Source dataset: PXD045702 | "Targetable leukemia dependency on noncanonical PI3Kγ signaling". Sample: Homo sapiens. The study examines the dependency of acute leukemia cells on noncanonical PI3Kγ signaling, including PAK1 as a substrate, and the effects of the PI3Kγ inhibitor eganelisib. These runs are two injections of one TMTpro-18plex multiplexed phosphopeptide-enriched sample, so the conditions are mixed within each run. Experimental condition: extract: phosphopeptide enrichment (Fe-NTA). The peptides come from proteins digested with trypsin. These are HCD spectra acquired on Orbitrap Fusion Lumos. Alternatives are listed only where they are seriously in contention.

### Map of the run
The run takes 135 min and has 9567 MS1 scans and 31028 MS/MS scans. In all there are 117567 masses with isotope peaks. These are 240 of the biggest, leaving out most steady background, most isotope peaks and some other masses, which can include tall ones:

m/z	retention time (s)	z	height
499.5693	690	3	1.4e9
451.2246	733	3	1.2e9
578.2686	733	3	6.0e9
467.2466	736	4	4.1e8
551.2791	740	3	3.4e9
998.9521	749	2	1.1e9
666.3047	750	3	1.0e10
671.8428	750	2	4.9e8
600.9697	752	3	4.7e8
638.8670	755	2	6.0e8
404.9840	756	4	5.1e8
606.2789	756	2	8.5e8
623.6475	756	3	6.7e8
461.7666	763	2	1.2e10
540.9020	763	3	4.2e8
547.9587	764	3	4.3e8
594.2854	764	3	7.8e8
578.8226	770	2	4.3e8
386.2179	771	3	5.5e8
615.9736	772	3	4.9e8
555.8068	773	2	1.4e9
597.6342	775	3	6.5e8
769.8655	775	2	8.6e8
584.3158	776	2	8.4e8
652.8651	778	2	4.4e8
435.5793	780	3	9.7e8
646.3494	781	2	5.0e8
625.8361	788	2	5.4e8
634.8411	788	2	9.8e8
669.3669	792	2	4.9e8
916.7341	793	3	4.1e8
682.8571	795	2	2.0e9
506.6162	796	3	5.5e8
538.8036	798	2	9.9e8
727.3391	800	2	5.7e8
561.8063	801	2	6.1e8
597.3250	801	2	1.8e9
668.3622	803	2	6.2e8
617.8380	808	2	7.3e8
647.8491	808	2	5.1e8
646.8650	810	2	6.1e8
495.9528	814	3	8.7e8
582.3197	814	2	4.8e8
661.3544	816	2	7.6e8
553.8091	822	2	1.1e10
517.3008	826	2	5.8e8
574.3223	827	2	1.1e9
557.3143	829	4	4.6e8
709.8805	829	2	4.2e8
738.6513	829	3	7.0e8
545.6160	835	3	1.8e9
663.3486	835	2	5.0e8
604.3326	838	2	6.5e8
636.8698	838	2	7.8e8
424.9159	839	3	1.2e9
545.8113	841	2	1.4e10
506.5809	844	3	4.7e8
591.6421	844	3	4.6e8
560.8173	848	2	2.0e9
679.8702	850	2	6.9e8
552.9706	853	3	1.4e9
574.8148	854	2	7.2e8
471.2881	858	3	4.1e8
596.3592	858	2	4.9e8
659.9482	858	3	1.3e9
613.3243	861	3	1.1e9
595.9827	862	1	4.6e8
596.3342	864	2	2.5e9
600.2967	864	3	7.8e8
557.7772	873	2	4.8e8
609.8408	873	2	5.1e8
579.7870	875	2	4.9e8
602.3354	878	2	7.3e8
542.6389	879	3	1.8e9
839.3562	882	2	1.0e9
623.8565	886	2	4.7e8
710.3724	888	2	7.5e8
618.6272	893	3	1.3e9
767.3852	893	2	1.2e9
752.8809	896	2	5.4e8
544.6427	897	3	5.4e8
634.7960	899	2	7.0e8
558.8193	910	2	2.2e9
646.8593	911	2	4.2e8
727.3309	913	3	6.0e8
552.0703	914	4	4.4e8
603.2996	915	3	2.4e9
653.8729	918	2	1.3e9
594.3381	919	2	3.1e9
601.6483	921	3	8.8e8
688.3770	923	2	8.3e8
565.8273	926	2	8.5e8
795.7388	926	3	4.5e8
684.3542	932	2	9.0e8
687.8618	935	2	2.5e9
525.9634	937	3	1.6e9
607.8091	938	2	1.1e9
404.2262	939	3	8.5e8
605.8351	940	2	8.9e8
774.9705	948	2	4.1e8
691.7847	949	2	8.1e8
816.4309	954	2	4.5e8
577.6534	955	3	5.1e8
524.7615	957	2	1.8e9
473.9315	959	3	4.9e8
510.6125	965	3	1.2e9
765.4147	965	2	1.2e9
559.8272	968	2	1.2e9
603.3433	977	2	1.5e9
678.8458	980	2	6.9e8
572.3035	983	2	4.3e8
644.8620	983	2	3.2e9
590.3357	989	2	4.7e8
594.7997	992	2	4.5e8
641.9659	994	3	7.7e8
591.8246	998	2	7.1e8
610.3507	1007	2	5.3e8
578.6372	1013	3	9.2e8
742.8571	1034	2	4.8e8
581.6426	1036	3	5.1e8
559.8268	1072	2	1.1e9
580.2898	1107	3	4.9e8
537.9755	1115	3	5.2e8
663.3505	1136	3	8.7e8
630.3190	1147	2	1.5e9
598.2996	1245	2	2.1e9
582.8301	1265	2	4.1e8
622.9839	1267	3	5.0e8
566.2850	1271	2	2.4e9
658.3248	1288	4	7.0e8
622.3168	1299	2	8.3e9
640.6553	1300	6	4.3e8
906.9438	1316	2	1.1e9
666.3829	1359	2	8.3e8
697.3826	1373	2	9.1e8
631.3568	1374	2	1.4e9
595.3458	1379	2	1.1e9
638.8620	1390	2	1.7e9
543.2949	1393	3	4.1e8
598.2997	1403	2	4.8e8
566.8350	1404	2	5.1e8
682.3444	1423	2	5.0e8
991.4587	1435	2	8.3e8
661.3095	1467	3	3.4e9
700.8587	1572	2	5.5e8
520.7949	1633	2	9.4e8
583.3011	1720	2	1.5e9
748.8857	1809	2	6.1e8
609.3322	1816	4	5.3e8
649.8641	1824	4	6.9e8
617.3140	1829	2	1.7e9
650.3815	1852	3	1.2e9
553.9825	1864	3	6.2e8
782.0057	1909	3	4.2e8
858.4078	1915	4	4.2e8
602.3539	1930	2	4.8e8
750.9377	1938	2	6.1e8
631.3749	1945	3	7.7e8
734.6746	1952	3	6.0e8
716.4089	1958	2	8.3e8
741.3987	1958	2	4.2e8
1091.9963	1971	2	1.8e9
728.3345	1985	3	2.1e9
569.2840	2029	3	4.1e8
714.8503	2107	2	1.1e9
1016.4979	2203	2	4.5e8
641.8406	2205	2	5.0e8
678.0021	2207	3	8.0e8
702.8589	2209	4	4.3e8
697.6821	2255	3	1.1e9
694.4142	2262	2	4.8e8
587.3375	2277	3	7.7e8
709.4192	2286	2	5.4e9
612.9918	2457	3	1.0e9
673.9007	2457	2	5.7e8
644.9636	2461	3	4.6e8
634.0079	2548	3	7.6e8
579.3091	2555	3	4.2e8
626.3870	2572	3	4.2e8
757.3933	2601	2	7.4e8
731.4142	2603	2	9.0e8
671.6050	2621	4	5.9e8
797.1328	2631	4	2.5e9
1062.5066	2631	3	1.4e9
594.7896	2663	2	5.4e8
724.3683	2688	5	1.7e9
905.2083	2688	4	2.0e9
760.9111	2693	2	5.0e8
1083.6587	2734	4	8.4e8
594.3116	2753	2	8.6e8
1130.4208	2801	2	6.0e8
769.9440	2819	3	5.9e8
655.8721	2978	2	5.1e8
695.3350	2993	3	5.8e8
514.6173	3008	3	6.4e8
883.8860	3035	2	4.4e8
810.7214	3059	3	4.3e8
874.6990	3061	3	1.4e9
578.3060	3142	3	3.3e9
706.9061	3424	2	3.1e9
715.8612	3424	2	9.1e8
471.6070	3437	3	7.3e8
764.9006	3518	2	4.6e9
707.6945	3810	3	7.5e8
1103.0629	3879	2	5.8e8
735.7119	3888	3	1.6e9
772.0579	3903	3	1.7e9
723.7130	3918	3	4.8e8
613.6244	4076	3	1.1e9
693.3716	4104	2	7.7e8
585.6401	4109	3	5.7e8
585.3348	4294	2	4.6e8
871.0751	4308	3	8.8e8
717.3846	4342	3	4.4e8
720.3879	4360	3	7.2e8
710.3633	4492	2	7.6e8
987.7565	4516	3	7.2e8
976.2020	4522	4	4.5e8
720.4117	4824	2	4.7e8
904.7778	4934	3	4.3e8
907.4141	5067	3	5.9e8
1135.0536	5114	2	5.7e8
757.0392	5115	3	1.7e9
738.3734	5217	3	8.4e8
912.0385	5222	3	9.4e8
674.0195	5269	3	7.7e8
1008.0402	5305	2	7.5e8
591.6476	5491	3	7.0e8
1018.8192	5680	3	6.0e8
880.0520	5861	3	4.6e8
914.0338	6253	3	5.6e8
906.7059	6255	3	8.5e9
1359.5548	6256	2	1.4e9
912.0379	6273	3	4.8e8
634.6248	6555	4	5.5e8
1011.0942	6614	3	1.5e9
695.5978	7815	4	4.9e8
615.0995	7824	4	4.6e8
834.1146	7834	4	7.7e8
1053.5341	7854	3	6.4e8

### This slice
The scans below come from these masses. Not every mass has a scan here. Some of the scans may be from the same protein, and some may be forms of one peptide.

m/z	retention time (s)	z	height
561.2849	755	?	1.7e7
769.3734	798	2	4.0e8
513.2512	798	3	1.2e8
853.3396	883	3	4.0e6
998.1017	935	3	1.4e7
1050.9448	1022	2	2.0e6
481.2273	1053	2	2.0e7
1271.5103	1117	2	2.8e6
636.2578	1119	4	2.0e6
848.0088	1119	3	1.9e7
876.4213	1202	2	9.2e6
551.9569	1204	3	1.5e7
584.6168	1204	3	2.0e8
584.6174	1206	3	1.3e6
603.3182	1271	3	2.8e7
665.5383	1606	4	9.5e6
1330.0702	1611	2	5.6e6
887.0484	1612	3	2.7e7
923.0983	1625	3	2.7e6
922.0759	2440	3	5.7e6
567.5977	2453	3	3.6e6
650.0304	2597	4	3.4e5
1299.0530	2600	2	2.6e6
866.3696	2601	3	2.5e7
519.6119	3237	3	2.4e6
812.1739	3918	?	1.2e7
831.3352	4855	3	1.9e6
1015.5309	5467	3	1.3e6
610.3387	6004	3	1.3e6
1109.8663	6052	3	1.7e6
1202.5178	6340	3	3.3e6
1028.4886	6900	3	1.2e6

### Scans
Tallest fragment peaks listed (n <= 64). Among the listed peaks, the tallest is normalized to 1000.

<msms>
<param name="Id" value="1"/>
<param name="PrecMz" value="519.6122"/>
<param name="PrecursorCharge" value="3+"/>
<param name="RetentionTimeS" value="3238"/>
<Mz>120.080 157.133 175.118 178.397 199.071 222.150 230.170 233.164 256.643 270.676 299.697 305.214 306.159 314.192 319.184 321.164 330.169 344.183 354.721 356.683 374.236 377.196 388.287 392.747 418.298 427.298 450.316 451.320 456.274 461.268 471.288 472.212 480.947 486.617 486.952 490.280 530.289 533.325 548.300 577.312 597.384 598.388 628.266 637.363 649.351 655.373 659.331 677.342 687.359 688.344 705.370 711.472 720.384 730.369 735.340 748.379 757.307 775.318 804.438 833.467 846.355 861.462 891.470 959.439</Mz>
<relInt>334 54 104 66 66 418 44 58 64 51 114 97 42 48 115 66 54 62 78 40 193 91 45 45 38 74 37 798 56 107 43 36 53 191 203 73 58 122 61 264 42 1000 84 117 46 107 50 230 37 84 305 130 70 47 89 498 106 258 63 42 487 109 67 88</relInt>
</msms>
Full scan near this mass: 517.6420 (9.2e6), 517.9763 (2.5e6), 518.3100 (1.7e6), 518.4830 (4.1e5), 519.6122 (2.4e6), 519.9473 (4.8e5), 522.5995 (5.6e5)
Peptide: [TMTpro]-S[Phospho]SSEALFK[TMTpro]
Estimated confidence: 85%
Other candidates: [TMTpro]-SS[Phospho]SEALFK[TMTpro], probability 10%
The site of the modification is ambiguous.
From: Protein AF-9 (MLLT3, P42568)
Fragment matches, taking the likeliest candidate:
- y1 +K[TMTpro], 451.320
- y2 +F, 598.388
- y2++, 299.697
- y3 +L, 711.472
- b1 +[TMTpro]-S[Phospho], 472.212
- b4 +SSE, 775.318
- b5 +A, 846.355
- b6 +L, 959.439
- b2-H3PO4, 461.268
- b3-H3PO4, 548.300
- b3-H2O, 628.266
- b4-H3PO4, 677.342
- b4-H2O, 757.307
- b5-H3PO4, 748.379
- b6-H3PO4, 861.462
- p-H3PO4+++, 486.952
- F immonium, 120.080
- intact tag, 305.214

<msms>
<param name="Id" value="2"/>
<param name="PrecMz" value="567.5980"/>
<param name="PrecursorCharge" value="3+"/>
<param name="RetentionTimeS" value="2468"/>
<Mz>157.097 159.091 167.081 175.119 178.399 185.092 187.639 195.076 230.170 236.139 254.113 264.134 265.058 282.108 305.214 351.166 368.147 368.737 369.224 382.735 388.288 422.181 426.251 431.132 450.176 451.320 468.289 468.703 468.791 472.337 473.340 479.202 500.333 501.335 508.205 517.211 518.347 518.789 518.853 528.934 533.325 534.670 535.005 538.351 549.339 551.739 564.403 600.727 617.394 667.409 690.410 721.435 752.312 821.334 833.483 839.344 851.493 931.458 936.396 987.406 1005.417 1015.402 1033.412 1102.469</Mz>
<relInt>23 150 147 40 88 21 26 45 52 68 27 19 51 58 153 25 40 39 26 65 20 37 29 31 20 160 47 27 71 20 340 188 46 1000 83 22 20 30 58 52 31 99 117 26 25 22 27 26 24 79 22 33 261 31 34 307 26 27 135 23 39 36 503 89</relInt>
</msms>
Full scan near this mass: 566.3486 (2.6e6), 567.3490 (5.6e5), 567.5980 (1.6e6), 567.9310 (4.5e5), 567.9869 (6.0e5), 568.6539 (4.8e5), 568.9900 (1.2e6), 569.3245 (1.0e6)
Peptide: [TMTpro]-PVPS[Phospho]PSWSGSC[Carbamidomethyl]R
Estimated confidence: 99%
From: Sentrin-specific protease 1 (SENP1, Q9P0U3)
Fragment matches:
- y1 +R, 175.119
- y3 +SC[Carbamidomethyl], 422.181
- y4 +G, 479.202
- y6 +WS, 752.312
- y7 +S, 839.344
- y8 +P, 936.396
- y8++, 468.703
- y10++ +PS[Phospho], 600.727
- b2 +[TMTpro]-PV, 501.335
- y6-NH3++, 368.147
- y7-H2O, 821.334
- y9-H3PO4, 1005.417
- y10-H3PO4, 1102.469
- y10-H3PO4++, 551.739
- b4-H3PO4, 667.409
- b6-H3PO4, 851.493
- b6-H2O, 931.458
- a2, 473.340
- int PS-CO, 157.097
- int PS-H2O, 167.081
- int PS, 185.092
- int PS[Phospho], 265.058
- W immonium, 159.091
- intact tag, 305.214

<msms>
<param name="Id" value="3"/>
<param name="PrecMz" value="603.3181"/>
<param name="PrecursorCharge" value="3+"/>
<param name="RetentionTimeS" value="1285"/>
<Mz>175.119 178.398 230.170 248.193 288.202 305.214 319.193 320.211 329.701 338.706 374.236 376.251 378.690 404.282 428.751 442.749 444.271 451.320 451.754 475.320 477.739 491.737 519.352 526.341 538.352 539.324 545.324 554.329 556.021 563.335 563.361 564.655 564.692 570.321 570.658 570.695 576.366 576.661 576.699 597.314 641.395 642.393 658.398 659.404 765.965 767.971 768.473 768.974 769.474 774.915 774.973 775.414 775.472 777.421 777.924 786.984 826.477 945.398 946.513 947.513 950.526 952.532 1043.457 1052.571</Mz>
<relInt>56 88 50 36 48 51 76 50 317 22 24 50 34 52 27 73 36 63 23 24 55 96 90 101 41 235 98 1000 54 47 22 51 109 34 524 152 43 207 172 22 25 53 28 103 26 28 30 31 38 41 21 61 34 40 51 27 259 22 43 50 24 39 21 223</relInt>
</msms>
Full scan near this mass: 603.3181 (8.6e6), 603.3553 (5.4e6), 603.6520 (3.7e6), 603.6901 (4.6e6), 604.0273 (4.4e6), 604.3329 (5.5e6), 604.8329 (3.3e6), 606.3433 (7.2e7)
Peptide: [TMTpro]-RQS[Phospho]PEPSPVTLGR
Estimated confidence: 90%
From: Bromodomain adjacent to zinc finger domain protein 1A (BAZ1A, Q9NRL2)
Fragment matches:
- y1 +R, 175.119
- y6, 642.393
- y8 +PS, 826.477
- y10 +PE, 1052.571
- b3++ +[TMTpro]-RQS[Phospho], 378.690
- b5++ +PE, 491.737
- b3-H3PO4, 658.398
- b3-H3PO4++, 329.701
- b5-H3PO4++, 442.749
- p-H3PO4+++, 570.658
- p-H2O+++, 597.314
- intact tag, 305.214

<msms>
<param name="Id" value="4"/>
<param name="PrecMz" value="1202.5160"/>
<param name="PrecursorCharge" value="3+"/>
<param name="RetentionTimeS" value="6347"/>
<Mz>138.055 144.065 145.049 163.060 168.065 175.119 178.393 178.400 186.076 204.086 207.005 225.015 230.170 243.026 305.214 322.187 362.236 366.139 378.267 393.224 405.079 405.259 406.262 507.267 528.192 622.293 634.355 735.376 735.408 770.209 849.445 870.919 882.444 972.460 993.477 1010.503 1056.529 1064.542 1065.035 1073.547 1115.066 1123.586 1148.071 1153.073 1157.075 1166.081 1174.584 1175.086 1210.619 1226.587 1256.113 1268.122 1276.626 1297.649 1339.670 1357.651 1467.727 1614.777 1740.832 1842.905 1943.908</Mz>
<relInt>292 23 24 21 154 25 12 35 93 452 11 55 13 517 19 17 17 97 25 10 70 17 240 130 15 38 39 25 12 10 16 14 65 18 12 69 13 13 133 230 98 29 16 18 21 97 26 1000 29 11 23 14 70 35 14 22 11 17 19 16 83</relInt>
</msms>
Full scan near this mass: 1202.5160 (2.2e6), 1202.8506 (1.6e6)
Peptide: unidentified

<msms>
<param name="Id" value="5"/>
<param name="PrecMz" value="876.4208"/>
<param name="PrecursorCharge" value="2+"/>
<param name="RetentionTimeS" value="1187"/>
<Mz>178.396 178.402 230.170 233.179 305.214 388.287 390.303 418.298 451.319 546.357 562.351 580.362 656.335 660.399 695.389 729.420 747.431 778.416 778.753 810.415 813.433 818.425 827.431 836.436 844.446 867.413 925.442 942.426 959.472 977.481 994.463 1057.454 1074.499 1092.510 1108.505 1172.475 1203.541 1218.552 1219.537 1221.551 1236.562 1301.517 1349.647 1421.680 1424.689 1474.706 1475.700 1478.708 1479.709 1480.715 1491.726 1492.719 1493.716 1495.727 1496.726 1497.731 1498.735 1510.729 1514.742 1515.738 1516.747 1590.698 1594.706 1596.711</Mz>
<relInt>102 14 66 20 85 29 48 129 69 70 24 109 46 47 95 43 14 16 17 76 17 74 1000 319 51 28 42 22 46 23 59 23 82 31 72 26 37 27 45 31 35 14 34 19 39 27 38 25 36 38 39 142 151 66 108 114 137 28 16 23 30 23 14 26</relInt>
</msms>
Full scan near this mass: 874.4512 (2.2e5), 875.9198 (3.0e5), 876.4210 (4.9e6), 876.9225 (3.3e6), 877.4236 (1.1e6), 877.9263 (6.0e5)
Peptide: [TMTpro]-LQNS[Phospho]DDDEK[TMTpro]
Estimated confidence: 99%
From: RNA polymerase-associated protein LEO1 (LEO1, Q8WVC0)
Fragment matches:
- y1 +K[TMTpro], 451.319
- y2 +E, 580.362
- y3 +D, 695.389
- y4 +D, 810.415
- y5 +D, 925.442
- b1 +[TMTpro]-L, 418.298
- b2 +Q, 546.357
- b3 +N, 660.399
- b5 +S[Phospho]D, 942.426
- b6 +D, 1057.454
- b7 +D, 1172.475
- b8 +E, 1301.517
- y2-H2O, 562.351
- y6-H3PO4, 994.463
- y7-H3PO4, 1108.505
- y8-H3PO4, 1236.562
- b4-H3PO4, 729.420
- b5-H3PO4, 844.446
- b6-H3PO4, 959.472
- b7-H3PO4, 1074.499
- b8-H3PO4, 1203.541
- a1, 390.303
- p-H3PO4++, 827.431
- p-H2O++, 867.413
- intact tag, 305.214

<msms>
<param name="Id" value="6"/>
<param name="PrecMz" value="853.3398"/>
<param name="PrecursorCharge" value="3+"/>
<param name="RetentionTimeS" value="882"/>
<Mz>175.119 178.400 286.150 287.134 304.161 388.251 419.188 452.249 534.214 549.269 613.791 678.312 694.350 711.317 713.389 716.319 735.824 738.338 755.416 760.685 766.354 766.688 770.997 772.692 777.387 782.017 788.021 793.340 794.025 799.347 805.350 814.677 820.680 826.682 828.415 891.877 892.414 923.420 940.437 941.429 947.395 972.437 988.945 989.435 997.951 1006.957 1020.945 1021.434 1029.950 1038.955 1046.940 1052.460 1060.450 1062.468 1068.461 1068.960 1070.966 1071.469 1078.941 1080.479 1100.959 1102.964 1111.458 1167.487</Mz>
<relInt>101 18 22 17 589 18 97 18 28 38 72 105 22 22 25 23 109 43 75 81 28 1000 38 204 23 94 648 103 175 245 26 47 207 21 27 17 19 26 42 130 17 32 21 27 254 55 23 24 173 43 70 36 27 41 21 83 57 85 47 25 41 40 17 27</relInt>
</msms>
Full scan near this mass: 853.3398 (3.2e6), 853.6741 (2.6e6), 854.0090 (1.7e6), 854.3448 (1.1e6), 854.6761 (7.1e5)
Peptide: [TMTpro]-M[Oxidation]QNT[Phospho]DDEERPQLS[Phospho]DDER
Estimated confidence: 99%
From: RNA polymerase-associated protein LEO1 (LEO1, Q8WVC0)
Fragment matches:
- y1 +R, 175.119
- y2 +E, 304.161
- y3 +D, 419.188
- y4 +D, 534.214
- b1 +[TMTpro]-M[Oxidation], 452.249
- b3 +QN, 694.350
- y2-H2O, 286.150
- y2-NH3, 287.134
- y6-H3PO4, 716.319
- y8-H3PO4, 941.429
- y9-H3PO4++, 549.269
- y10-H3PO4++, 613.791
- y11-H3PO4++, 678.312
- y12-H3PO4++, 735.824
- y13-H3PO4++, 793.340
- b4-H3PO4, 777.387
- b5-H3PO4, 892.414
- b9-H3PO4++, 711.317
- b14-H3PO4++, 1021.434
- b15-H3PO4++, 1078.941
- p-H3PO4+++, 820.680

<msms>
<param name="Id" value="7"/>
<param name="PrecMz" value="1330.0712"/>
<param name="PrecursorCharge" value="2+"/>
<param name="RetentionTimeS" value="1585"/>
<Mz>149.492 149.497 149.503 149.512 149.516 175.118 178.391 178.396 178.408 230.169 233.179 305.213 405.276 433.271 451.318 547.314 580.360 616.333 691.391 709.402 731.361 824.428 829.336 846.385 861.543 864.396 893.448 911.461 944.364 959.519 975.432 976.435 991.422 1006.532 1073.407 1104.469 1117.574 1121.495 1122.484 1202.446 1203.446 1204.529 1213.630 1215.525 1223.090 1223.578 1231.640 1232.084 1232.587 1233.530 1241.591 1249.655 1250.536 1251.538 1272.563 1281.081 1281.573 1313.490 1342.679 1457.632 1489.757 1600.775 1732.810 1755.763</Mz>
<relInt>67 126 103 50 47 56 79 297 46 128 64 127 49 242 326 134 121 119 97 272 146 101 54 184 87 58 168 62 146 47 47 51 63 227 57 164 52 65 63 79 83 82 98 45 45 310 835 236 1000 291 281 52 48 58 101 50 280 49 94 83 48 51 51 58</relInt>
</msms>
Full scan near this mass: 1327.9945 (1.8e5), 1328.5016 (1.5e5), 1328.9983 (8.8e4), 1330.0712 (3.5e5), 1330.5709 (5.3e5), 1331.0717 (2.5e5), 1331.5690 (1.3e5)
Peptide: [TMTpro]-QNS[Phospho]DDEEQPQLS[Phospho]DEEK[TMTpro]
Estimated confidence: 99%
From: RNA polymerase-associated protein LEO1 (LEO1, Q8WVC0)
Fragment matches:
- y1 +K[TMTpro], 451.318
- y2 +E, 580.360
- y3 +E, 709.402
- y4 +D, 824.428
- y5 +S[Phospho], 991.422
- b1 +[TMTpro]-Q, 433.271
- b2 +N, 547.314
- b4 +S[Phospho]D, 829.336
- b5 +D, 944.364
- b6 +E, 1073.407
- b7 +E, 1202.446
- y3-H2O, 691.391
- y5-H3PO4, 893.448
- y6-H3PO4, 1006.532
- y8-H3PO4, 1231.640
- y12-H3PO4, 1732.810
- b3-H3PO4, 616.333
- b4-H3PO4, 731.361
- b5-H3PO4, 846.385
- b6-H3PO4, 975.432
- b7-H3PO4, 1104.469
- b8-NH3, 1313.490
- b10-H3PO4, 1457.632
- a1, 405.276
- p-H3PO4++, 1281.081
- intact tag, 305.213
- b6-H3PO4 isotope, 976.435
- b7 isotope, 1203.446

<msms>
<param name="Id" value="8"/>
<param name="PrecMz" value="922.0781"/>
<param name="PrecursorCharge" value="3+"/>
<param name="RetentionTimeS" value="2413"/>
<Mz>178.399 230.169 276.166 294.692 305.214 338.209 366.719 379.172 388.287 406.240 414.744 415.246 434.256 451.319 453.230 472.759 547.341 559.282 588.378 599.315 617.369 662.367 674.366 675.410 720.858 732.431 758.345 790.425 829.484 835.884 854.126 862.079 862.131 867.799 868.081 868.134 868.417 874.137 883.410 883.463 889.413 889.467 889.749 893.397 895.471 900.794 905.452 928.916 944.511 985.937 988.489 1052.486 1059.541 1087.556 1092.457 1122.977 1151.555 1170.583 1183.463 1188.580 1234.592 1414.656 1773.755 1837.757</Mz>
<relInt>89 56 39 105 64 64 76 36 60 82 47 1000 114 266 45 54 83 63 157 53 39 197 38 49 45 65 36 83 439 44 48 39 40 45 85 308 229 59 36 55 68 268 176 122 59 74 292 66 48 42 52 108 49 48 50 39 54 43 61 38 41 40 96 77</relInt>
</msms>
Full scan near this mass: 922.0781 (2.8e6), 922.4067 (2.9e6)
Peptide: [TMTpro]-ELDQDM[Oxidation]VT[Phospho]EDEDDPGSHK[TMTpro]
Estimated confidence: 99%
From: Bromodomain adjacent to zinc finger domain protein 1A (BAZ1A, Q9NRL2)
Fragment matches:
- y1 +K[TMTpro], 451.319
- y2 +H, 588.378
- y2++, 294.692
- y3 +S, 675.410
- y3++, 338.209
- y4 +G, 732.431
- y4++, 366.719
- y5 +P, 829.484
- y5++, 415.246
- y6 +D, 944.511
- y6++, 472.759
- y7 +D, 1059.541
- y8 +E, 1188.580
- b1 +[TMTpro]-E, 434.256
- b2 +L, 547.341
- b3 +D, 662.367
- b4 +Q, 790.425
- b5 +D, 905.452
- b6 +M[Oxidation], 1052.486
- b7 +V, 1151.555
- y5-H2O++, 406.240
- y11-H3PO4++, 758.345
- b6-CH4SO, 988.489
- b7-CH4SO, 1087.556
- b8-H3PO4, 1234.592
- b13-H3PO4, 1837.757
- p-H3PO4+++, 889.413
- int PGSH, 379.172
- intact tag, 305.214
- p-H3PO4+++ isotope, 889.749

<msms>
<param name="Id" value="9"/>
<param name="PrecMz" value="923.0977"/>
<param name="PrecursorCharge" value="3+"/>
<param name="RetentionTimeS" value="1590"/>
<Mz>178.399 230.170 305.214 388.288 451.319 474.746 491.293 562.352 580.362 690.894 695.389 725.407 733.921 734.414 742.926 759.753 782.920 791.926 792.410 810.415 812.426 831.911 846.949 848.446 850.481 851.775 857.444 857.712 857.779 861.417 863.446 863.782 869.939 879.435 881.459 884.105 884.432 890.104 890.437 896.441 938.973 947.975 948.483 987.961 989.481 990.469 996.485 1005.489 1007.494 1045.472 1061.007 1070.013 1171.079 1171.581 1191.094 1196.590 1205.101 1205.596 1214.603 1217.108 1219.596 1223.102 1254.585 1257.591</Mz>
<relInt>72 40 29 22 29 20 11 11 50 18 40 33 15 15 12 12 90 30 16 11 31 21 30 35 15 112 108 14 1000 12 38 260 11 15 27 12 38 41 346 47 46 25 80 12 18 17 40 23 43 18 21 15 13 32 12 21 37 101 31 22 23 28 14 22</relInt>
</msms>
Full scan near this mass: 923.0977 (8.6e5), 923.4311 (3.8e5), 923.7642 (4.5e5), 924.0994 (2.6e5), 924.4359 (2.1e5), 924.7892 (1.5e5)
Peptide: [TMTpro]-WGREDK[TMTpro]S[Phospho]DQS[Phospho]DDEK[TMTpro]
Estimated confidence: 99%
From: RNA polymerase-associated protein LEO1 (LEO1, Q8WVC0)
Fragment matches:
- y1 +K[TMTpro], 451.319
- y2 +E, 580.362
- y3 +D, 695.389
- y4 +D, 810.415
- b1 +[TMTpro]-W, 491.293
- b5, 948.483
- b5++, 474.746
- b6++ +K[TMTpro], 690.894
- b8++ +S[Phospho]D, 831.911
- y2-H2O, 562.352
- y4-H2O, 792.410
- y5-H3PO4, 879.435
- y6-H3PO4, 1007.494
- y9-H3PO4++, 861.417
- b7-H3PO4++, 725.407
- b8-H3PO4++, 782.920
- b9-H3PO4++, 846.949
- b11-H3PO4++, 987.961
- b12-H3PO4++, 1045.472
- p-H3PO4+++, 890.437
- intact tag, 305.214

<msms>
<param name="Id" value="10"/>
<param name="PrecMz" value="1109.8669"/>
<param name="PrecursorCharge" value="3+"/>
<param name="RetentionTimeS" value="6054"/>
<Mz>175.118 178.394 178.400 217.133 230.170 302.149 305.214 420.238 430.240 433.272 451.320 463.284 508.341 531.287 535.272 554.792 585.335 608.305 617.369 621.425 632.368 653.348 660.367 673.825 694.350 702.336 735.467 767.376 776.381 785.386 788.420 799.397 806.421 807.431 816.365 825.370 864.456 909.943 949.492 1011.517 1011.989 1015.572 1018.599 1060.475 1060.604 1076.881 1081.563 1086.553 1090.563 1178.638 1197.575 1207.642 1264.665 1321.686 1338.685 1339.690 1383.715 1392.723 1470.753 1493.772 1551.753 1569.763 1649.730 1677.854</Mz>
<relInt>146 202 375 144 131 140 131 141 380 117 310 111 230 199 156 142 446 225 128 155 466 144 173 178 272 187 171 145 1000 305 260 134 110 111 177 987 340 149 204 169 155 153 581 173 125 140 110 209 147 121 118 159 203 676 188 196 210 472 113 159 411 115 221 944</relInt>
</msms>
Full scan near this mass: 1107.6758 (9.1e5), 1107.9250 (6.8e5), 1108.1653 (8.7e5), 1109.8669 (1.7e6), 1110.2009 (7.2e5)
Peptide: [TMTpro]-SRSVSS[Phospho]VAGMGMDPSTAGGVPFGLYTPASR at M+1
Estimated confidence: 35%
Other candidates: [TMTpro]-SRS[Phospho]VSSVAGMGMDPSTAGGVPFGLYTPASR at M+1, probability 30%; [TMTpro]-SRSVS[Phospho]SVAGMGMDPSTAGGVPFGLYTPASR at M+1, probability 20%; [TMTpro]-S[Phospho]RSVSSVAGMGMDPSTAGGVPFGLYTPASR at M+1, probability 10%
The site of the modification is ambiguous.
From: E3 ubiquitin-protein ligase ZNRF1 (ZNRF1, Q8ND25)
Fragment matches, taking the likeliest candidate:
- y1 +R, 175.118
- y4 +PAS, 430.240
- y5 +T, 531.287
- y6 +Y, 694.350
- y7 +L, 807.431
- y8 +G, 864.456
- y9 +F, 1011.517
- y10++ +P, 554.792
- y11 +V, 1207.642
- y12 +G, 1264.665
- y13 +G, 1321.686
- y14 +A, 1392.723
- y15 +T, 1493.772
- y17 +PS, 1677.854
- b9++, 608.305
- b10++ +M, 673.825
- b11++ +G, 702.336
- b13 +MD, 1649.730
- b13++, 825.370
- b19++, 1060.475
- y10-H2O, 1090.563
- b3-H2O, 617.369
- b7-H2O++, 535.272
- b8-H3PO4, 1060.604
- b11-H3PO4++, 653.348
- b13-H3PO4, 1551.753
- b13-H3PO4++, 776.381
- b13-H2O++, 816.365
- p-H3PO4+++, 1076.881
- int PFG, 302.149
- intact tag, 305.214

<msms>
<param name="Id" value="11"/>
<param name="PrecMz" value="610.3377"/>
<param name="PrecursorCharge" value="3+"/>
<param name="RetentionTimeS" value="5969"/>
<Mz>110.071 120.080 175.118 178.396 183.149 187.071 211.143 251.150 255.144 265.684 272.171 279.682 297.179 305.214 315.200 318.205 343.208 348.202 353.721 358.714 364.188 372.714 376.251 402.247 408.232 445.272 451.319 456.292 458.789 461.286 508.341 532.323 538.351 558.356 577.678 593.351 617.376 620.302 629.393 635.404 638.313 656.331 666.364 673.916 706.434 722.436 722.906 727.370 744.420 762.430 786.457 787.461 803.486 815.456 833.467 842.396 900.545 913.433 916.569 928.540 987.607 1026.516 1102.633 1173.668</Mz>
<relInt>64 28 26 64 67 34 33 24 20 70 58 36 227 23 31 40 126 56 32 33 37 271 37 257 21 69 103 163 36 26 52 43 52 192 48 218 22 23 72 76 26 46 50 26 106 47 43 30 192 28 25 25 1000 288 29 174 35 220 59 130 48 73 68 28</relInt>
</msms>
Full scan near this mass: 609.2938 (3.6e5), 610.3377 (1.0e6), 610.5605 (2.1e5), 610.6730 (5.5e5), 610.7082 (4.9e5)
Peptide: [TMTpro]-AS[Phospho]LADALPLHIAPR
Estimated confidence: 99%
From: E3 ubiquitin-protein ligase ZNRF1 (ZNRF1, Q8ND25)
Fragment matches:
- y1 +R, 175.118
- y2 +P, 272.171
- y3 +A, 343.208
- y4 +I, 456.292
- y5 +H, 593.351
- y5++, 297.179
- y6 +L, 706.434
- y6++, 353.721
- y7 +P, 803.486
- y7++, 402.247
- y8 +L, 916.569
- y8++, 458.789
- y9 +A, 987.607
- y10 +D, 1102.633
- y11 +A, 1173.668
- b1 +[TMTpro]-A, 376.251
- b3 +S[Phospho]L, 656.331
- b4 +A, 727.370
- b5 +D, 842.396
- b6 +A, 913.433
- b7 +L, 1026.516
- y2-NH3, 255.144
- y7-NH3, 786.457
- b2-H3PO4, 445.272
- b3-H3PO4, 558.356
- b4-H3PO4, 629.393
- b5-H3PO4, 744.420
- b6-H3PO4, 815.456
- b7-H3PO4, 928.540
- p-H3PO4+++, 577.678
- int LP-CO, 183.149
- int AD, 187.071
- int LP, 211.143
- int LH, 251.150
- int PLH, 348.202
- int LPLH, 461.286
- int PLHIA, 532.323
- H immonium, 110.071
- intact tag, 305.214
- y7-NH3 isotope, 787.461

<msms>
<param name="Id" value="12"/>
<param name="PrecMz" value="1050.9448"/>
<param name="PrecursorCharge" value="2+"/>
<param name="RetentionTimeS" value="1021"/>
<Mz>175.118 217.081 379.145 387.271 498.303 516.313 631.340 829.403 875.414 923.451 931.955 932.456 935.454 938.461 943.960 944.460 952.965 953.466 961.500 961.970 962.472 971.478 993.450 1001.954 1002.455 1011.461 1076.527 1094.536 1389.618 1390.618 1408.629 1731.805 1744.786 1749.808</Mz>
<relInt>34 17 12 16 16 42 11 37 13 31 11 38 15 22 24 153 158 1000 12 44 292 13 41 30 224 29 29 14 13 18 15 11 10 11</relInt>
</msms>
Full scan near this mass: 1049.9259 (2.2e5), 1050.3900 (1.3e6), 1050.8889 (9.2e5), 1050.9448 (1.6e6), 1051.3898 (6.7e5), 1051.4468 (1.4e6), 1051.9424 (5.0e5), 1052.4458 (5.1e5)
Peptide: [TMTpro]-S[Phospho]ESARGSDS[Phospho]EDEVLR
Estimated confidence: 50%
Other candidates: [TMTpro]-SESARGS[Phospho]DS[Phospho]EDEVLR, probability 20%; [TMTpro]-SES[Phospho]ARGSDS[Phospho]EDEVLR, probability 20%
The site of the modification is ambiguous.
From: RNA polymerase-associated protein LEO1 (LEO1, Q8WVC0)
Fragment matches, taking the likeliest candidate:
- y1 +R, 175.118
- y3 +VL, 387.271
- y4 +E, 516.313
- y5 +D, 631.340
- y4-H2O, 498.303
- y7-H3PO4, 829.403
- b7-H3PO4, 961.500
- b8-H3PO4, 1076.527
- p-H3PO4++, 1001.954

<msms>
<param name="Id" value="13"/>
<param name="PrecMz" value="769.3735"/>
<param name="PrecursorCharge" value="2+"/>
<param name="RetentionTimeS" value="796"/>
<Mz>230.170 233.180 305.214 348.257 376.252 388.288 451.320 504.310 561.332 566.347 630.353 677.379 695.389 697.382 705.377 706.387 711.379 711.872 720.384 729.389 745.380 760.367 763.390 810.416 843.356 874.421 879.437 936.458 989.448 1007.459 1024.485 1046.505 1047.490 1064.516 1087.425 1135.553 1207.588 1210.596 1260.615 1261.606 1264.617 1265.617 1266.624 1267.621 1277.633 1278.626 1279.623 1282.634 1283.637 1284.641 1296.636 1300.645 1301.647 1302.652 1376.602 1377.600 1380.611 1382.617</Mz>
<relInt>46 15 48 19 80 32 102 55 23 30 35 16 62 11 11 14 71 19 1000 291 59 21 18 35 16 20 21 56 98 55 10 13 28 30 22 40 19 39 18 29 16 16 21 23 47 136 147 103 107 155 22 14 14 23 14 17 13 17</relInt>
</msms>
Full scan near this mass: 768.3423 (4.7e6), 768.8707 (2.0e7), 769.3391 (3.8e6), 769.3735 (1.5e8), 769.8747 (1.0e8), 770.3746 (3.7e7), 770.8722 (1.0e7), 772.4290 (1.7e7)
Peptide: [TMTpro]-AQGS[Phospho]DEDK[TMTpro]
Estimated confidence: 99%
From: RNA polymerase-associated protein LEO1 (LEO1, Q8WVC0)
Fragment matches:
- y1 +K[TMTpro], 451.320
- y2 +D, 566.347
- y3 +E, 695.389
- y4 +D, 810.416
- b1 +[TMTpro]-A, 376.252
- b2 +Q, 504.310
- b3 +G, 561.332
- b5 +S[Phospho]D, 843.356
- b7 +ED, 1087.425
- y3-H2O, 677.379
- y5-H3PO4, 879.437
- y6-H3PO4, 936.458
- y7-H3PO4, 1064.516
- b4-H3PO4, 630.353
- b5-H3PO4, 745.380
- b6-H3PO4, 874.421
- b7-H3PO4, 989.448
- a1, 348.257
- p-H3PO4++, 720.384
- p-H2O++, 760.367
- intact tag, 305.214

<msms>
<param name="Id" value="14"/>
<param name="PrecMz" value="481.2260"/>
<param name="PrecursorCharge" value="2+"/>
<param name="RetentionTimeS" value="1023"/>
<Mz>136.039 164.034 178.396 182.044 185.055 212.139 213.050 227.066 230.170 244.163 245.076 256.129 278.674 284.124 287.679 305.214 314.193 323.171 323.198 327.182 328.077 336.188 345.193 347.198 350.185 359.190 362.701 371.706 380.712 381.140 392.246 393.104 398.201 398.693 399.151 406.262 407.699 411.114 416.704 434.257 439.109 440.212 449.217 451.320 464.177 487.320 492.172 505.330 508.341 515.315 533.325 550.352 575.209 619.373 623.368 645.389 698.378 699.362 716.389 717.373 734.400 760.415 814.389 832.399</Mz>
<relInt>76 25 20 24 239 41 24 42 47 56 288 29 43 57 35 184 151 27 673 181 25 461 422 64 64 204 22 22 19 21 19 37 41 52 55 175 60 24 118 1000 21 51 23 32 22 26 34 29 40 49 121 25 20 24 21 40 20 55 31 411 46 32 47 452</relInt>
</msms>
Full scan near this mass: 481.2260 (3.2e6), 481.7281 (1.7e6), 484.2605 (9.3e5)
Peptide: no confident match

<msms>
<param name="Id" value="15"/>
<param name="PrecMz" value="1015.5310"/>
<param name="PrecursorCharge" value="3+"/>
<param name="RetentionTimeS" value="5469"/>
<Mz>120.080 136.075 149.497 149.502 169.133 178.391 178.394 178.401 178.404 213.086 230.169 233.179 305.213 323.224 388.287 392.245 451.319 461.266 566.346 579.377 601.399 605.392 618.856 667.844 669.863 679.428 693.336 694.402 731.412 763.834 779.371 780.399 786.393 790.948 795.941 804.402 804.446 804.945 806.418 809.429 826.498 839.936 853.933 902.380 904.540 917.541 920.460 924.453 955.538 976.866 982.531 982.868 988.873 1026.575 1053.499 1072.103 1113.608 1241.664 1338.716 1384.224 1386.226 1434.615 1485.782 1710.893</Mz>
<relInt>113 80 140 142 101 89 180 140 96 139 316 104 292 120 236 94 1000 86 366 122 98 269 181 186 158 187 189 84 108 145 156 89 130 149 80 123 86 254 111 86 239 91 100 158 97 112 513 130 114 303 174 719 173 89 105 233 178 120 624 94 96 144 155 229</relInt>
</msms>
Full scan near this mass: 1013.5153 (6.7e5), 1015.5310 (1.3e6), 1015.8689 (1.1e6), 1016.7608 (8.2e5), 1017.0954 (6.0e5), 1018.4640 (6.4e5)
Peptide: [TMTpro]-SS[Phospho]LDDK[TMTpro]PQFPGASAEFIDK[TMTpro]
Estimated confidence: 90%
Other candidates: [TMTpro]-S[Phospho]SLDDK[TMTpro]PQFPGASAEFIDK[TMTpro], probability 5%
The site of the modification is ambiguous.
From: 2-oxoisovalerate dehydrogenase subunit alpha, mitochondrial (BCKDHA, P12694)
Fragment matches, taking the likeliest candidate:
- y1 +K[TMTpro], 451.319
- y2 +D, 566.346
- y3 +I, 679.428
- y4 +F, 826.498
- y5 +E, 955.538
- y6 +A, 1026.575
- y7 +S, 1113.608
- y9 +GA, 1241.664
- y10 +P, 1338.716
- y10++, 669.863
- y11 +F, 1485.782
- y13 +PQ, 1710.893
- y14++ +K[TMTpro], 1072.103
- b1 +[TMTpro]-S, 392.245
- b5, 902.380
- b6++ +K[TMTpro], 667.844
- b8++ +PQ, 780.399
- b9++ +F, 853.933
- b2-H3PO4, 461.266
- b5-H3PO4, 804.402
- b6-H3PO4++, 618.856
- b8-H3PO4++, 731.412
- b9-H3PO4++, 804.945
- p-H3PO4+++, 982.868
- F immonium, 120.080
- intact tag, 305.213

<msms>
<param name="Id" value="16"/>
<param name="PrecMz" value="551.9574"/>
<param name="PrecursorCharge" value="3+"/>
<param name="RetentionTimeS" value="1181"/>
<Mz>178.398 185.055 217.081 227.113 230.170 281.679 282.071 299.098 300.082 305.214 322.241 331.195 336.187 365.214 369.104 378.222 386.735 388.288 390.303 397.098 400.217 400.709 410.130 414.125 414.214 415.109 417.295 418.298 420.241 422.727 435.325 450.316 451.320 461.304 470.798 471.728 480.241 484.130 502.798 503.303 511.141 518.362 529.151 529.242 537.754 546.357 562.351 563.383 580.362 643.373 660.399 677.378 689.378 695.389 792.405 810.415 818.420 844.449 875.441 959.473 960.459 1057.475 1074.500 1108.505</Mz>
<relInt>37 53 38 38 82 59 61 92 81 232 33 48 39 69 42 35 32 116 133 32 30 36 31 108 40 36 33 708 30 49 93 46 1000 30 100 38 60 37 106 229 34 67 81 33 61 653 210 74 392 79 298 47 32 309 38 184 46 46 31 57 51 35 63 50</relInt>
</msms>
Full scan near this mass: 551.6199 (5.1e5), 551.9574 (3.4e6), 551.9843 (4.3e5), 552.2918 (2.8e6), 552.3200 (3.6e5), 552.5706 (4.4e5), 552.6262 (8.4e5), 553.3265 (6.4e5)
Relative to scan 5, the neutral mass is about 97.98 Da lighter. Recurring here: that scan's b1, b2, b3, y1, y2, y3 and y4. Shifted by that mass: that scan's b5 to 844.449, b6 to 959.473, b7 to 1074.500.
Peptide: [TMTpro]-LQNS[Dehydrated]DDDEK[TMTpro]
Estimated confidence: 90%
From: RNA polymerase-associated protein LEO1 (LEO1, Q8WVC0)
Fragment matches:
- y1 +K[TMTpro], 451.320
- y2 +E, 580.362
- y3 +D, 695.389
- y4 +D, 810.415
- y7 +NS[Dehydrated]D, 1108.505
- b1 +[TMTpro]-L, 418.298
- b2 +Q, 546.357
- b3 +N, 660.399
- b5 +S[Dehydrated]D, 844.449
- b6 +D, 959.473
- b7 +D, 1074.500
- y2-H2O, 562.351
- y2-H2O++, 281.679
- y3-H2O, 677.378
- y4-H2O, 792.405
- b3-NH3, 643.373
- b7-NH3, 1057.475
- a1, 390.303
- a2, 518.362
- int S[Dehydrated]D, 185.055
- int S[Dehydrated]DD-H2O, 282.071
- int NS[Dehydrated]D, 299.098
- int S[Dehydrated]DD, 300.082
- int NS[Dehydrated]DD, 414.125
- int S[Dehydrated]DDD, 415.109
- intact tag, 305.214

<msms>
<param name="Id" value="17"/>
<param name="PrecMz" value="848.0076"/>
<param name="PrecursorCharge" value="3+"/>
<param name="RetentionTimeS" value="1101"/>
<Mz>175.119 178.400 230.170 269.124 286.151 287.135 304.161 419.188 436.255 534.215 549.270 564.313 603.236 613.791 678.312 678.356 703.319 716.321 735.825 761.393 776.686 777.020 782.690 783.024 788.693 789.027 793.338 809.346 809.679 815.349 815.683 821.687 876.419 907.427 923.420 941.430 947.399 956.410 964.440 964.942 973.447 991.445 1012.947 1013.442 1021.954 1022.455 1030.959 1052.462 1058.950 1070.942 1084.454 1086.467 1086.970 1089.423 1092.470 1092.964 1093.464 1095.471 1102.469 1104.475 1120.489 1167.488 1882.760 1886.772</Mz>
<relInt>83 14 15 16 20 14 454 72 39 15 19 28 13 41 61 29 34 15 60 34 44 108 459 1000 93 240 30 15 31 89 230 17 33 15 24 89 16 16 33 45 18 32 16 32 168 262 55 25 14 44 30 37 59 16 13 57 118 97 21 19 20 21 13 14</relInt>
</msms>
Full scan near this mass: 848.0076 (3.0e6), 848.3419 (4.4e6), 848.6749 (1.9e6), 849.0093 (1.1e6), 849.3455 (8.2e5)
Against scan 6, this peptide measures about 16.00 Da lighter. The peaks in common include scan 6's y1, y2, y3 and y4. Shifted by that mass: that scan's b1 to 436.255, b3 to 678.356.
Peptide: [TMTpro]-MQNT[Phospho]DDEERPQLS[Phospho]DDER
Estimated confidence: 99%
From: RNA polymerase-associated protein LEO1 (LEO1, Q8WVC0)
Fragment matches:
- y1 +R, 175.119
- y2 +E, 304.161
- y3 +D, 419.188
- y4 +D, 534.215
- b1 +[TMTpro]-M, 436.255
- b2 +Q, 564.313
- b3 +N, 678.356
- b6 +T[Phospho]DD, 1089.423
- y2-H2O, 286.151
- y2-NH3, 287.135
- y5-H3PO4, 603.236
- y6-H3PO4, 716.321
- y8-H3PO4, 941.430
- y9-H3PO4++, 549.270
- y10-H3PO4++, 613.791
- y11-H3PO4++, 678.312
- y12-H3PO4++, 735.825
- y13-H3PO4++, 793.338
- b4-H3PO4, 761.393
- b5-H3PO4, 876.419
- b6-H3PO4, 991.445
- b7-H3PO4, 1120.489
- b9-H3PO4++, 703.319
- b15-H3PO4++, 1070.942
- p-H3PO4+++, 815.349
- p-H3PO4+++ isotope, 815.683

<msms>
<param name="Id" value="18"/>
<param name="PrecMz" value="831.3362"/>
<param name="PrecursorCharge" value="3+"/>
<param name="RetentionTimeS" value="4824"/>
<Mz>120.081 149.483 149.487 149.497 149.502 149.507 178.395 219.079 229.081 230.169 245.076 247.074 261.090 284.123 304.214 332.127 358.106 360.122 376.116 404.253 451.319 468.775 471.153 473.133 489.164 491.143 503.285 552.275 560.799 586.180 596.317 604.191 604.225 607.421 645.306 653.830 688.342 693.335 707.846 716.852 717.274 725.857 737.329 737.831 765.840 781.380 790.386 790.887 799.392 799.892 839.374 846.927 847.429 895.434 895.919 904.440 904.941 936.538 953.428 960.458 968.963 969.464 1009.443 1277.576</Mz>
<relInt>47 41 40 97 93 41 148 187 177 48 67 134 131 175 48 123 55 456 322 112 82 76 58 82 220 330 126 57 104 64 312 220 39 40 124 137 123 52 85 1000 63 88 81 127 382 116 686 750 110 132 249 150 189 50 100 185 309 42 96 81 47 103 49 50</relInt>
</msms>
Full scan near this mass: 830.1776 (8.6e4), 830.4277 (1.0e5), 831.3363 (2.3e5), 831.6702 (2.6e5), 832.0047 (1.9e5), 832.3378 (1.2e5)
Peptide: [Acetyl]-ADMEDLFGS[Phospho]DADS[Phospho]EAERK[TMTpro]
Estimated confidence: 99%
From: RNA polymerase-associated protein LEO1 (LEO1, Q8WVC0)
Fragment matches:
- y1 +K[TMTpro], 451.319
- y2 +R, 607.421
- y2++, 304.214
- y4++ +AE, 404.253
- y5 +E, 936.538
- y5++, 468.775
- y6++ +S[Phospho], 552.275
- y8++ +AD, 645.306
- b2 +[Acetyl]-AD, 229.081
- b3 +M, 360.122
- b4 +E, 489.164
- b5 +D, 604.191
- b6 +L, 717.274
- y6-H3PO4++, 503.285
- y7-H3PO4++, 560.799
- y8-H3PO4++, 596.317
- y9-H3PO4++, 653.830
- y10-H3PO4++, 737.329
- y11-H3PO4++, 765.840
- y12-H3PO4++, 839.374
- y13-H3PO4++, 895.919
- y14-H3PO4++, 953.428
- b4-H2O, 471.153
- b5-H2O, 586.180
- a3, 332.127
- int DME-H2O, 358.106
- int DME, 376.116
- int DMED, 491.143
- F immonium, 120.081
- y10-H3PO4++ isotope, 737.831

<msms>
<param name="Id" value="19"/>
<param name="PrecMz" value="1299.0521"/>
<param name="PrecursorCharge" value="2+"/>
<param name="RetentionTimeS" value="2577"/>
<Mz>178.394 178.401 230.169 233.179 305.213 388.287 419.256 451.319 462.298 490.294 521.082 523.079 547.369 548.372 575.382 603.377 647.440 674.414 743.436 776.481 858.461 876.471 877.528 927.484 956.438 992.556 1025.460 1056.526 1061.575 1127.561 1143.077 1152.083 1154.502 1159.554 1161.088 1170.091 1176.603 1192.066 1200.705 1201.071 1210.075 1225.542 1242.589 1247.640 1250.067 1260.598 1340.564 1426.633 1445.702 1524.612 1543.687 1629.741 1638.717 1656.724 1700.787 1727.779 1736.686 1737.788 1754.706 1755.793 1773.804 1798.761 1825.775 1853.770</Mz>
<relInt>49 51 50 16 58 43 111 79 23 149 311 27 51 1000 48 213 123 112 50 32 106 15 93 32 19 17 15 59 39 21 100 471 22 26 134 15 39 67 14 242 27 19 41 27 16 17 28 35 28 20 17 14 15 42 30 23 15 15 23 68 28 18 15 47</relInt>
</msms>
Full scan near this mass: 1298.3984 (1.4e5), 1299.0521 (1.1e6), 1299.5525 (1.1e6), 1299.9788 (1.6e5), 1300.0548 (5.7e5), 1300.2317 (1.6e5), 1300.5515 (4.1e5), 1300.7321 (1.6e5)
Peptide: [TMTpro]-NAIAS[Phospho]DS[Phospho]EADS[Phospho]DTEVPK[TMTpro]
Estimated confidence: 99%
From: RNA polymerase-associated protein LEO1 (LEO1, Q8WVC0)
Fragment matches:
- y1 +K[TMTpro], 451.319
- y2 +P, 548.372
- y3 +V, 647.440
- y4 +E, 776.481
- y5 +T, 877.528
- y6 +D, 992.556
- y7 +S[Phospho], 1159.554
- b1 +[TMTpro]-N, 419.256
- b2 +A, 490.294
- b3 +I, 603.377
- b4 +A, 674.414
- b6 +S[Phospho]D, 956.438
- y7-H3PO4, 1061.575
- y8-H3PO4, 1176.603
- y9-H3PO4, 1247.640
- y11-H3PO4, 1543.687
- b5-H3PO4, 743.436
- b6-H3PO4, 858.461
- b7-H3PO4, 1025.460
- b8-H3PO4, 1154.502
- b9-H3PO4, 1225.542
- b10-H3PO4, 1340.564
- a2, 462.298
- a3, 575.382
- p-H3PO4++, 1250.067
- intact tag, 305.213

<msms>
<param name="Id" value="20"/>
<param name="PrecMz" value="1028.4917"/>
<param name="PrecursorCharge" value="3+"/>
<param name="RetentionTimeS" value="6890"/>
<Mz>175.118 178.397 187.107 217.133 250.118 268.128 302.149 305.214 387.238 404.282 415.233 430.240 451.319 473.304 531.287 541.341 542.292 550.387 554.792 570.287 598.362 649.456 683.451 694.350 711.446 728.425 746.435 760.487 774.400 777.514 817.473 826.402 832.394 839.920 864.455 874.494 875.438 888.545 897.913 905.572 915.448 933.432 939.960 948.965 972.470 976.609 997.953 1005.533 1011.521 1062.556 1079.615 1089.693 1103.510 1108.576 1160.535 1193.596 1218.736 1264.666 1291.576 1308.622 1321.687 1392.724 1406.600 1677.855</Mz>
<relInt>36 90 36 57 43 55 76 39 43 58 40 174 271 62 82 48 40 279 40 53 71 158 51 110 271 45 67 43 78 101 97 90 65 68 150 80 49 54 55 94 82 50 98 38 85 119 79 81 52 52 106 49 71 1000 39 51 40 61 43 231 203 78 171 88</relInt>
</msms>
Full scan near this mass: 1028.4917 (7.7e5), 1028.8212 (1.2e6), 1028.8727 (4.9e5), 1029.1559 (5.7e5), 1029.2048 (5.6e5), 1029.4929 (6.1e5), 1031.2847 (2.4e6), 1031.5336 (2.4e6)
Peptide: [TMTpro]-S[Phospho]VSSVAGMGMDPSTAGGVPFGLYTPASR
Estimated confidence: 70%
Other candidates: [TMTpro]-SVS[Phospho]SVAGMGMDPSTAGGVPFGLYTPASR, probability 20%; [TMTpro]-SVSS[Phospho]VAGMGMDPSTAGGVPFGLYTPASR, probability 5%
The site of the modification is ambiguous.
From: E3 ubiquitin-protein ligase ZNRF1 (ZNRF1, Q8ND25)
Fragment matches, taking the likeliest candidate:
- y1 +R, 175.118
- y4 +PAS, 430.240
- y5 +T, 531.287
- y6 +Y, 694.350
- y8 +GL, 864.455
- y9 +F, 1011.521
- y10 +P, 1108.576
- y10++, 554.792
- y12 +GV, 1264.666
- y13 +G, 1321.687
- y14 +A, 1392.724
- y17 +PST, 1677.855
- b6, 915.448
- b7 +G, 972.470
- b8 +M, 1103.510
- b9 +G, 1160.535
- b10 +M, 1291.576
- b11 +D, 1406.600
- b2-H3PO4, 473.304
- b5-H3PO4, 746.435
- b5-H2O, 826.402
- b6-H3PO4, 817.473
- b7-H3PO4, 874.494
- b8-H3PO4, 1005.533
- b9-H3PO4, 1062.556
- b10-H3PO4, 1193.596
- b11-H3PO4, 1308.622
- int VS, 187.107
- int PFG, 302.149
- int PFGL, 415.233
- intact tag, 305.214

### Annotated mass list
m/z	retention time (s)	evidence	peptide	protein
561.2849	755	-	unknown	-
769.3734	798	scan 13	[TMTpro]-AQGS[Phospho]DEDK[TMTpro]	LEO1
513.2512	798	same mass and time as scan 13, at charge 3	[TMTpro]-AQGS[Phospho]DEDK[TMTpro]	LEO1
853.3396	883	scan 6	[TMTpro]-M[Oxidation]QNT[Phospho]DDEERPQLS[Phospho]DDER	LEO1
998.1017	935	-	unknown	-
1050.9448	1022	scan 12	[TMTpro]-S[Phospho]ESARGSDS[Phospho]EDEVLR (site uncertain)	LEO1
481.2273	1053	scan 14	unknown	-
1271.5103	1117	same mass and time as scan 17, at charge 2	[TMTpro]-MQNT[Phospho]DDEERPQLS[Phospho]DDER	LEO1
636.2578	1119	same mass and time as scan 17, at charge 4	[TMTpro]-MQNT[Phospho]DDEERPQLS[Phospho]DDER	LEO1
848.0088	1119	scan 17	[TMTpro]-MQNT[Phospho]DDEERPQLS[Phospho]DDER	LEO1
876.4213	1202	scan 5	[TMTpro]-LQNS[Phospho]DDDEK[TMTpro]	LEO1
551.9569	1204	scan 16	[TMTpro]-LQNS[Dehydrated]DDDEK[TMTpro]	LEO1
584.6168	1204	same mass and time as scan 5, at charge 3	[TMTpro]-LQNS[Phospho]DDDEK[TMTpro]	LEO1
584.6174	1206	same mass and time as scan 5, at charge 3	[TMTpro]-LQNS[Phospho]DDDEK[TMTpro]	LEO1
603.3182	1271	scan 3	[TMTpro]-RQS[Phospho]PEPSPVTLGR	BAZ1A
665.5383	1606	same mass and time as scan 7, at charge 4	[TMTpro]-QNS[Phospho]DDEEQPQLS[Phospho]DEEK[TMTpro]	LEO1
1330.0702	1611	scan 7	[TMTpro]-QNS[Phospho]DDEEQPQLS[Phospho]DEEK[TMTpro]	LEO1
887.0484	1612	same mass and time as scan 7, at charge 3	[TMTpro]-QNS[Phospho]DDEEQPQLS[Phospho]DEEK[TMTpro]	LEO1
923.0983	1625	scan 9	[TMTpro]-WGREDK[TMTpro]S[Phospho]DQS[Phospho]DDEK[TMTpro]	LEO1
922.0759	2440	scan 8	[TMTpro]-ELDQDM[Oxidation]VT[Phospho]EDEDDPGSHK[TMTpro]	BAZ1A
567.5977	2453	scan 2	[TMTpro]-PVPS[Phospho]PSWSGSC[Carbamidomethyl]R	SENP1
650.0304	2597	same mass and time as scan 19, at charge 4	[TMTpro]-NAIAS[Phospho]DS[Phospho]EADS[Phospho]DTEVPK[TMTpro]	LEO1
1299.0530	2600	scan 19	[TMTpro]-NAIAS[Phospho]DS[Phospho]EADS[Phospho]DTEVPK[TMTpro]	LEO1
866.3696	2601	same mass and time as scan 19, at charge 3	[TMTpro]-NAIAS[Phospho]DS[Phospho]EADS[Phospho]DTEVPK[TMTpro]	LEO1
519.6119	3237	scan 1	[TMTpro]-S[Phospho]SSEALFK[TMTpro] (site uncertain)	MLLT3
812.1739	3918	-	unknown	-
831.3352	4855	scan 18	[Acetyl]-ADMEDLFGS[Phospho]DADS[Phospho]EAERK[TMTpro]	LEO1
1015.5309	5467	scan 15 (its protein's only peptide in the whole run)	[TMTpro]-SS[Phospho]LDDK[TMTpro]PQFPGASAEFIDK[TMTpro] (site uncertain)	BCKDHA (rests on one peptide)
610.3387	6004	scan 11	[TMTpro]-AS[Phospho]LADALPLHIAPR	ZNRF1
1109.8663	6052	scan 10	[TMTpro]-SRSVSS[Phospho]VAGMGMDPSTAGGVPFGLYTPASR at M+1 (site uncertain)	ZNRF1
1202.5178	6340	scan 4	unknown	-
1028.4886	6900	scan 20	[TMTpro]-S[Phospho]VSSVAGMGMDPSTAGGVPFGLYTPASR (site uncertain)	ZNRF1

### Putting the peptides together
- Scans 3 and 8: 2 peptides of Bromodomain adjacent to zinc finger domain protein 1A (BAZ1A, Q9NRL2). These scans cover residues 724-741 and 1411-1423 of its 1556 residues.
- Scans 5, 6, 7, 9, 12, 13, 16, 17, 18 and 19: 8 peptides of RNA polymerase-associated protein LEO1 (LEO1, Q8WVC0). These scans cover residues 2-19, 145-158, 168-201, 227-242, 271-285 and 290-306 of its 666 residues.
- Scans 10, 11 and 20: 3 peptides of E3 ubiquitin-protein ligase ZNRF1 (ZNRF1, Q8ND25). These scans cover residues 48-77 and 122-135 of its 227 residues.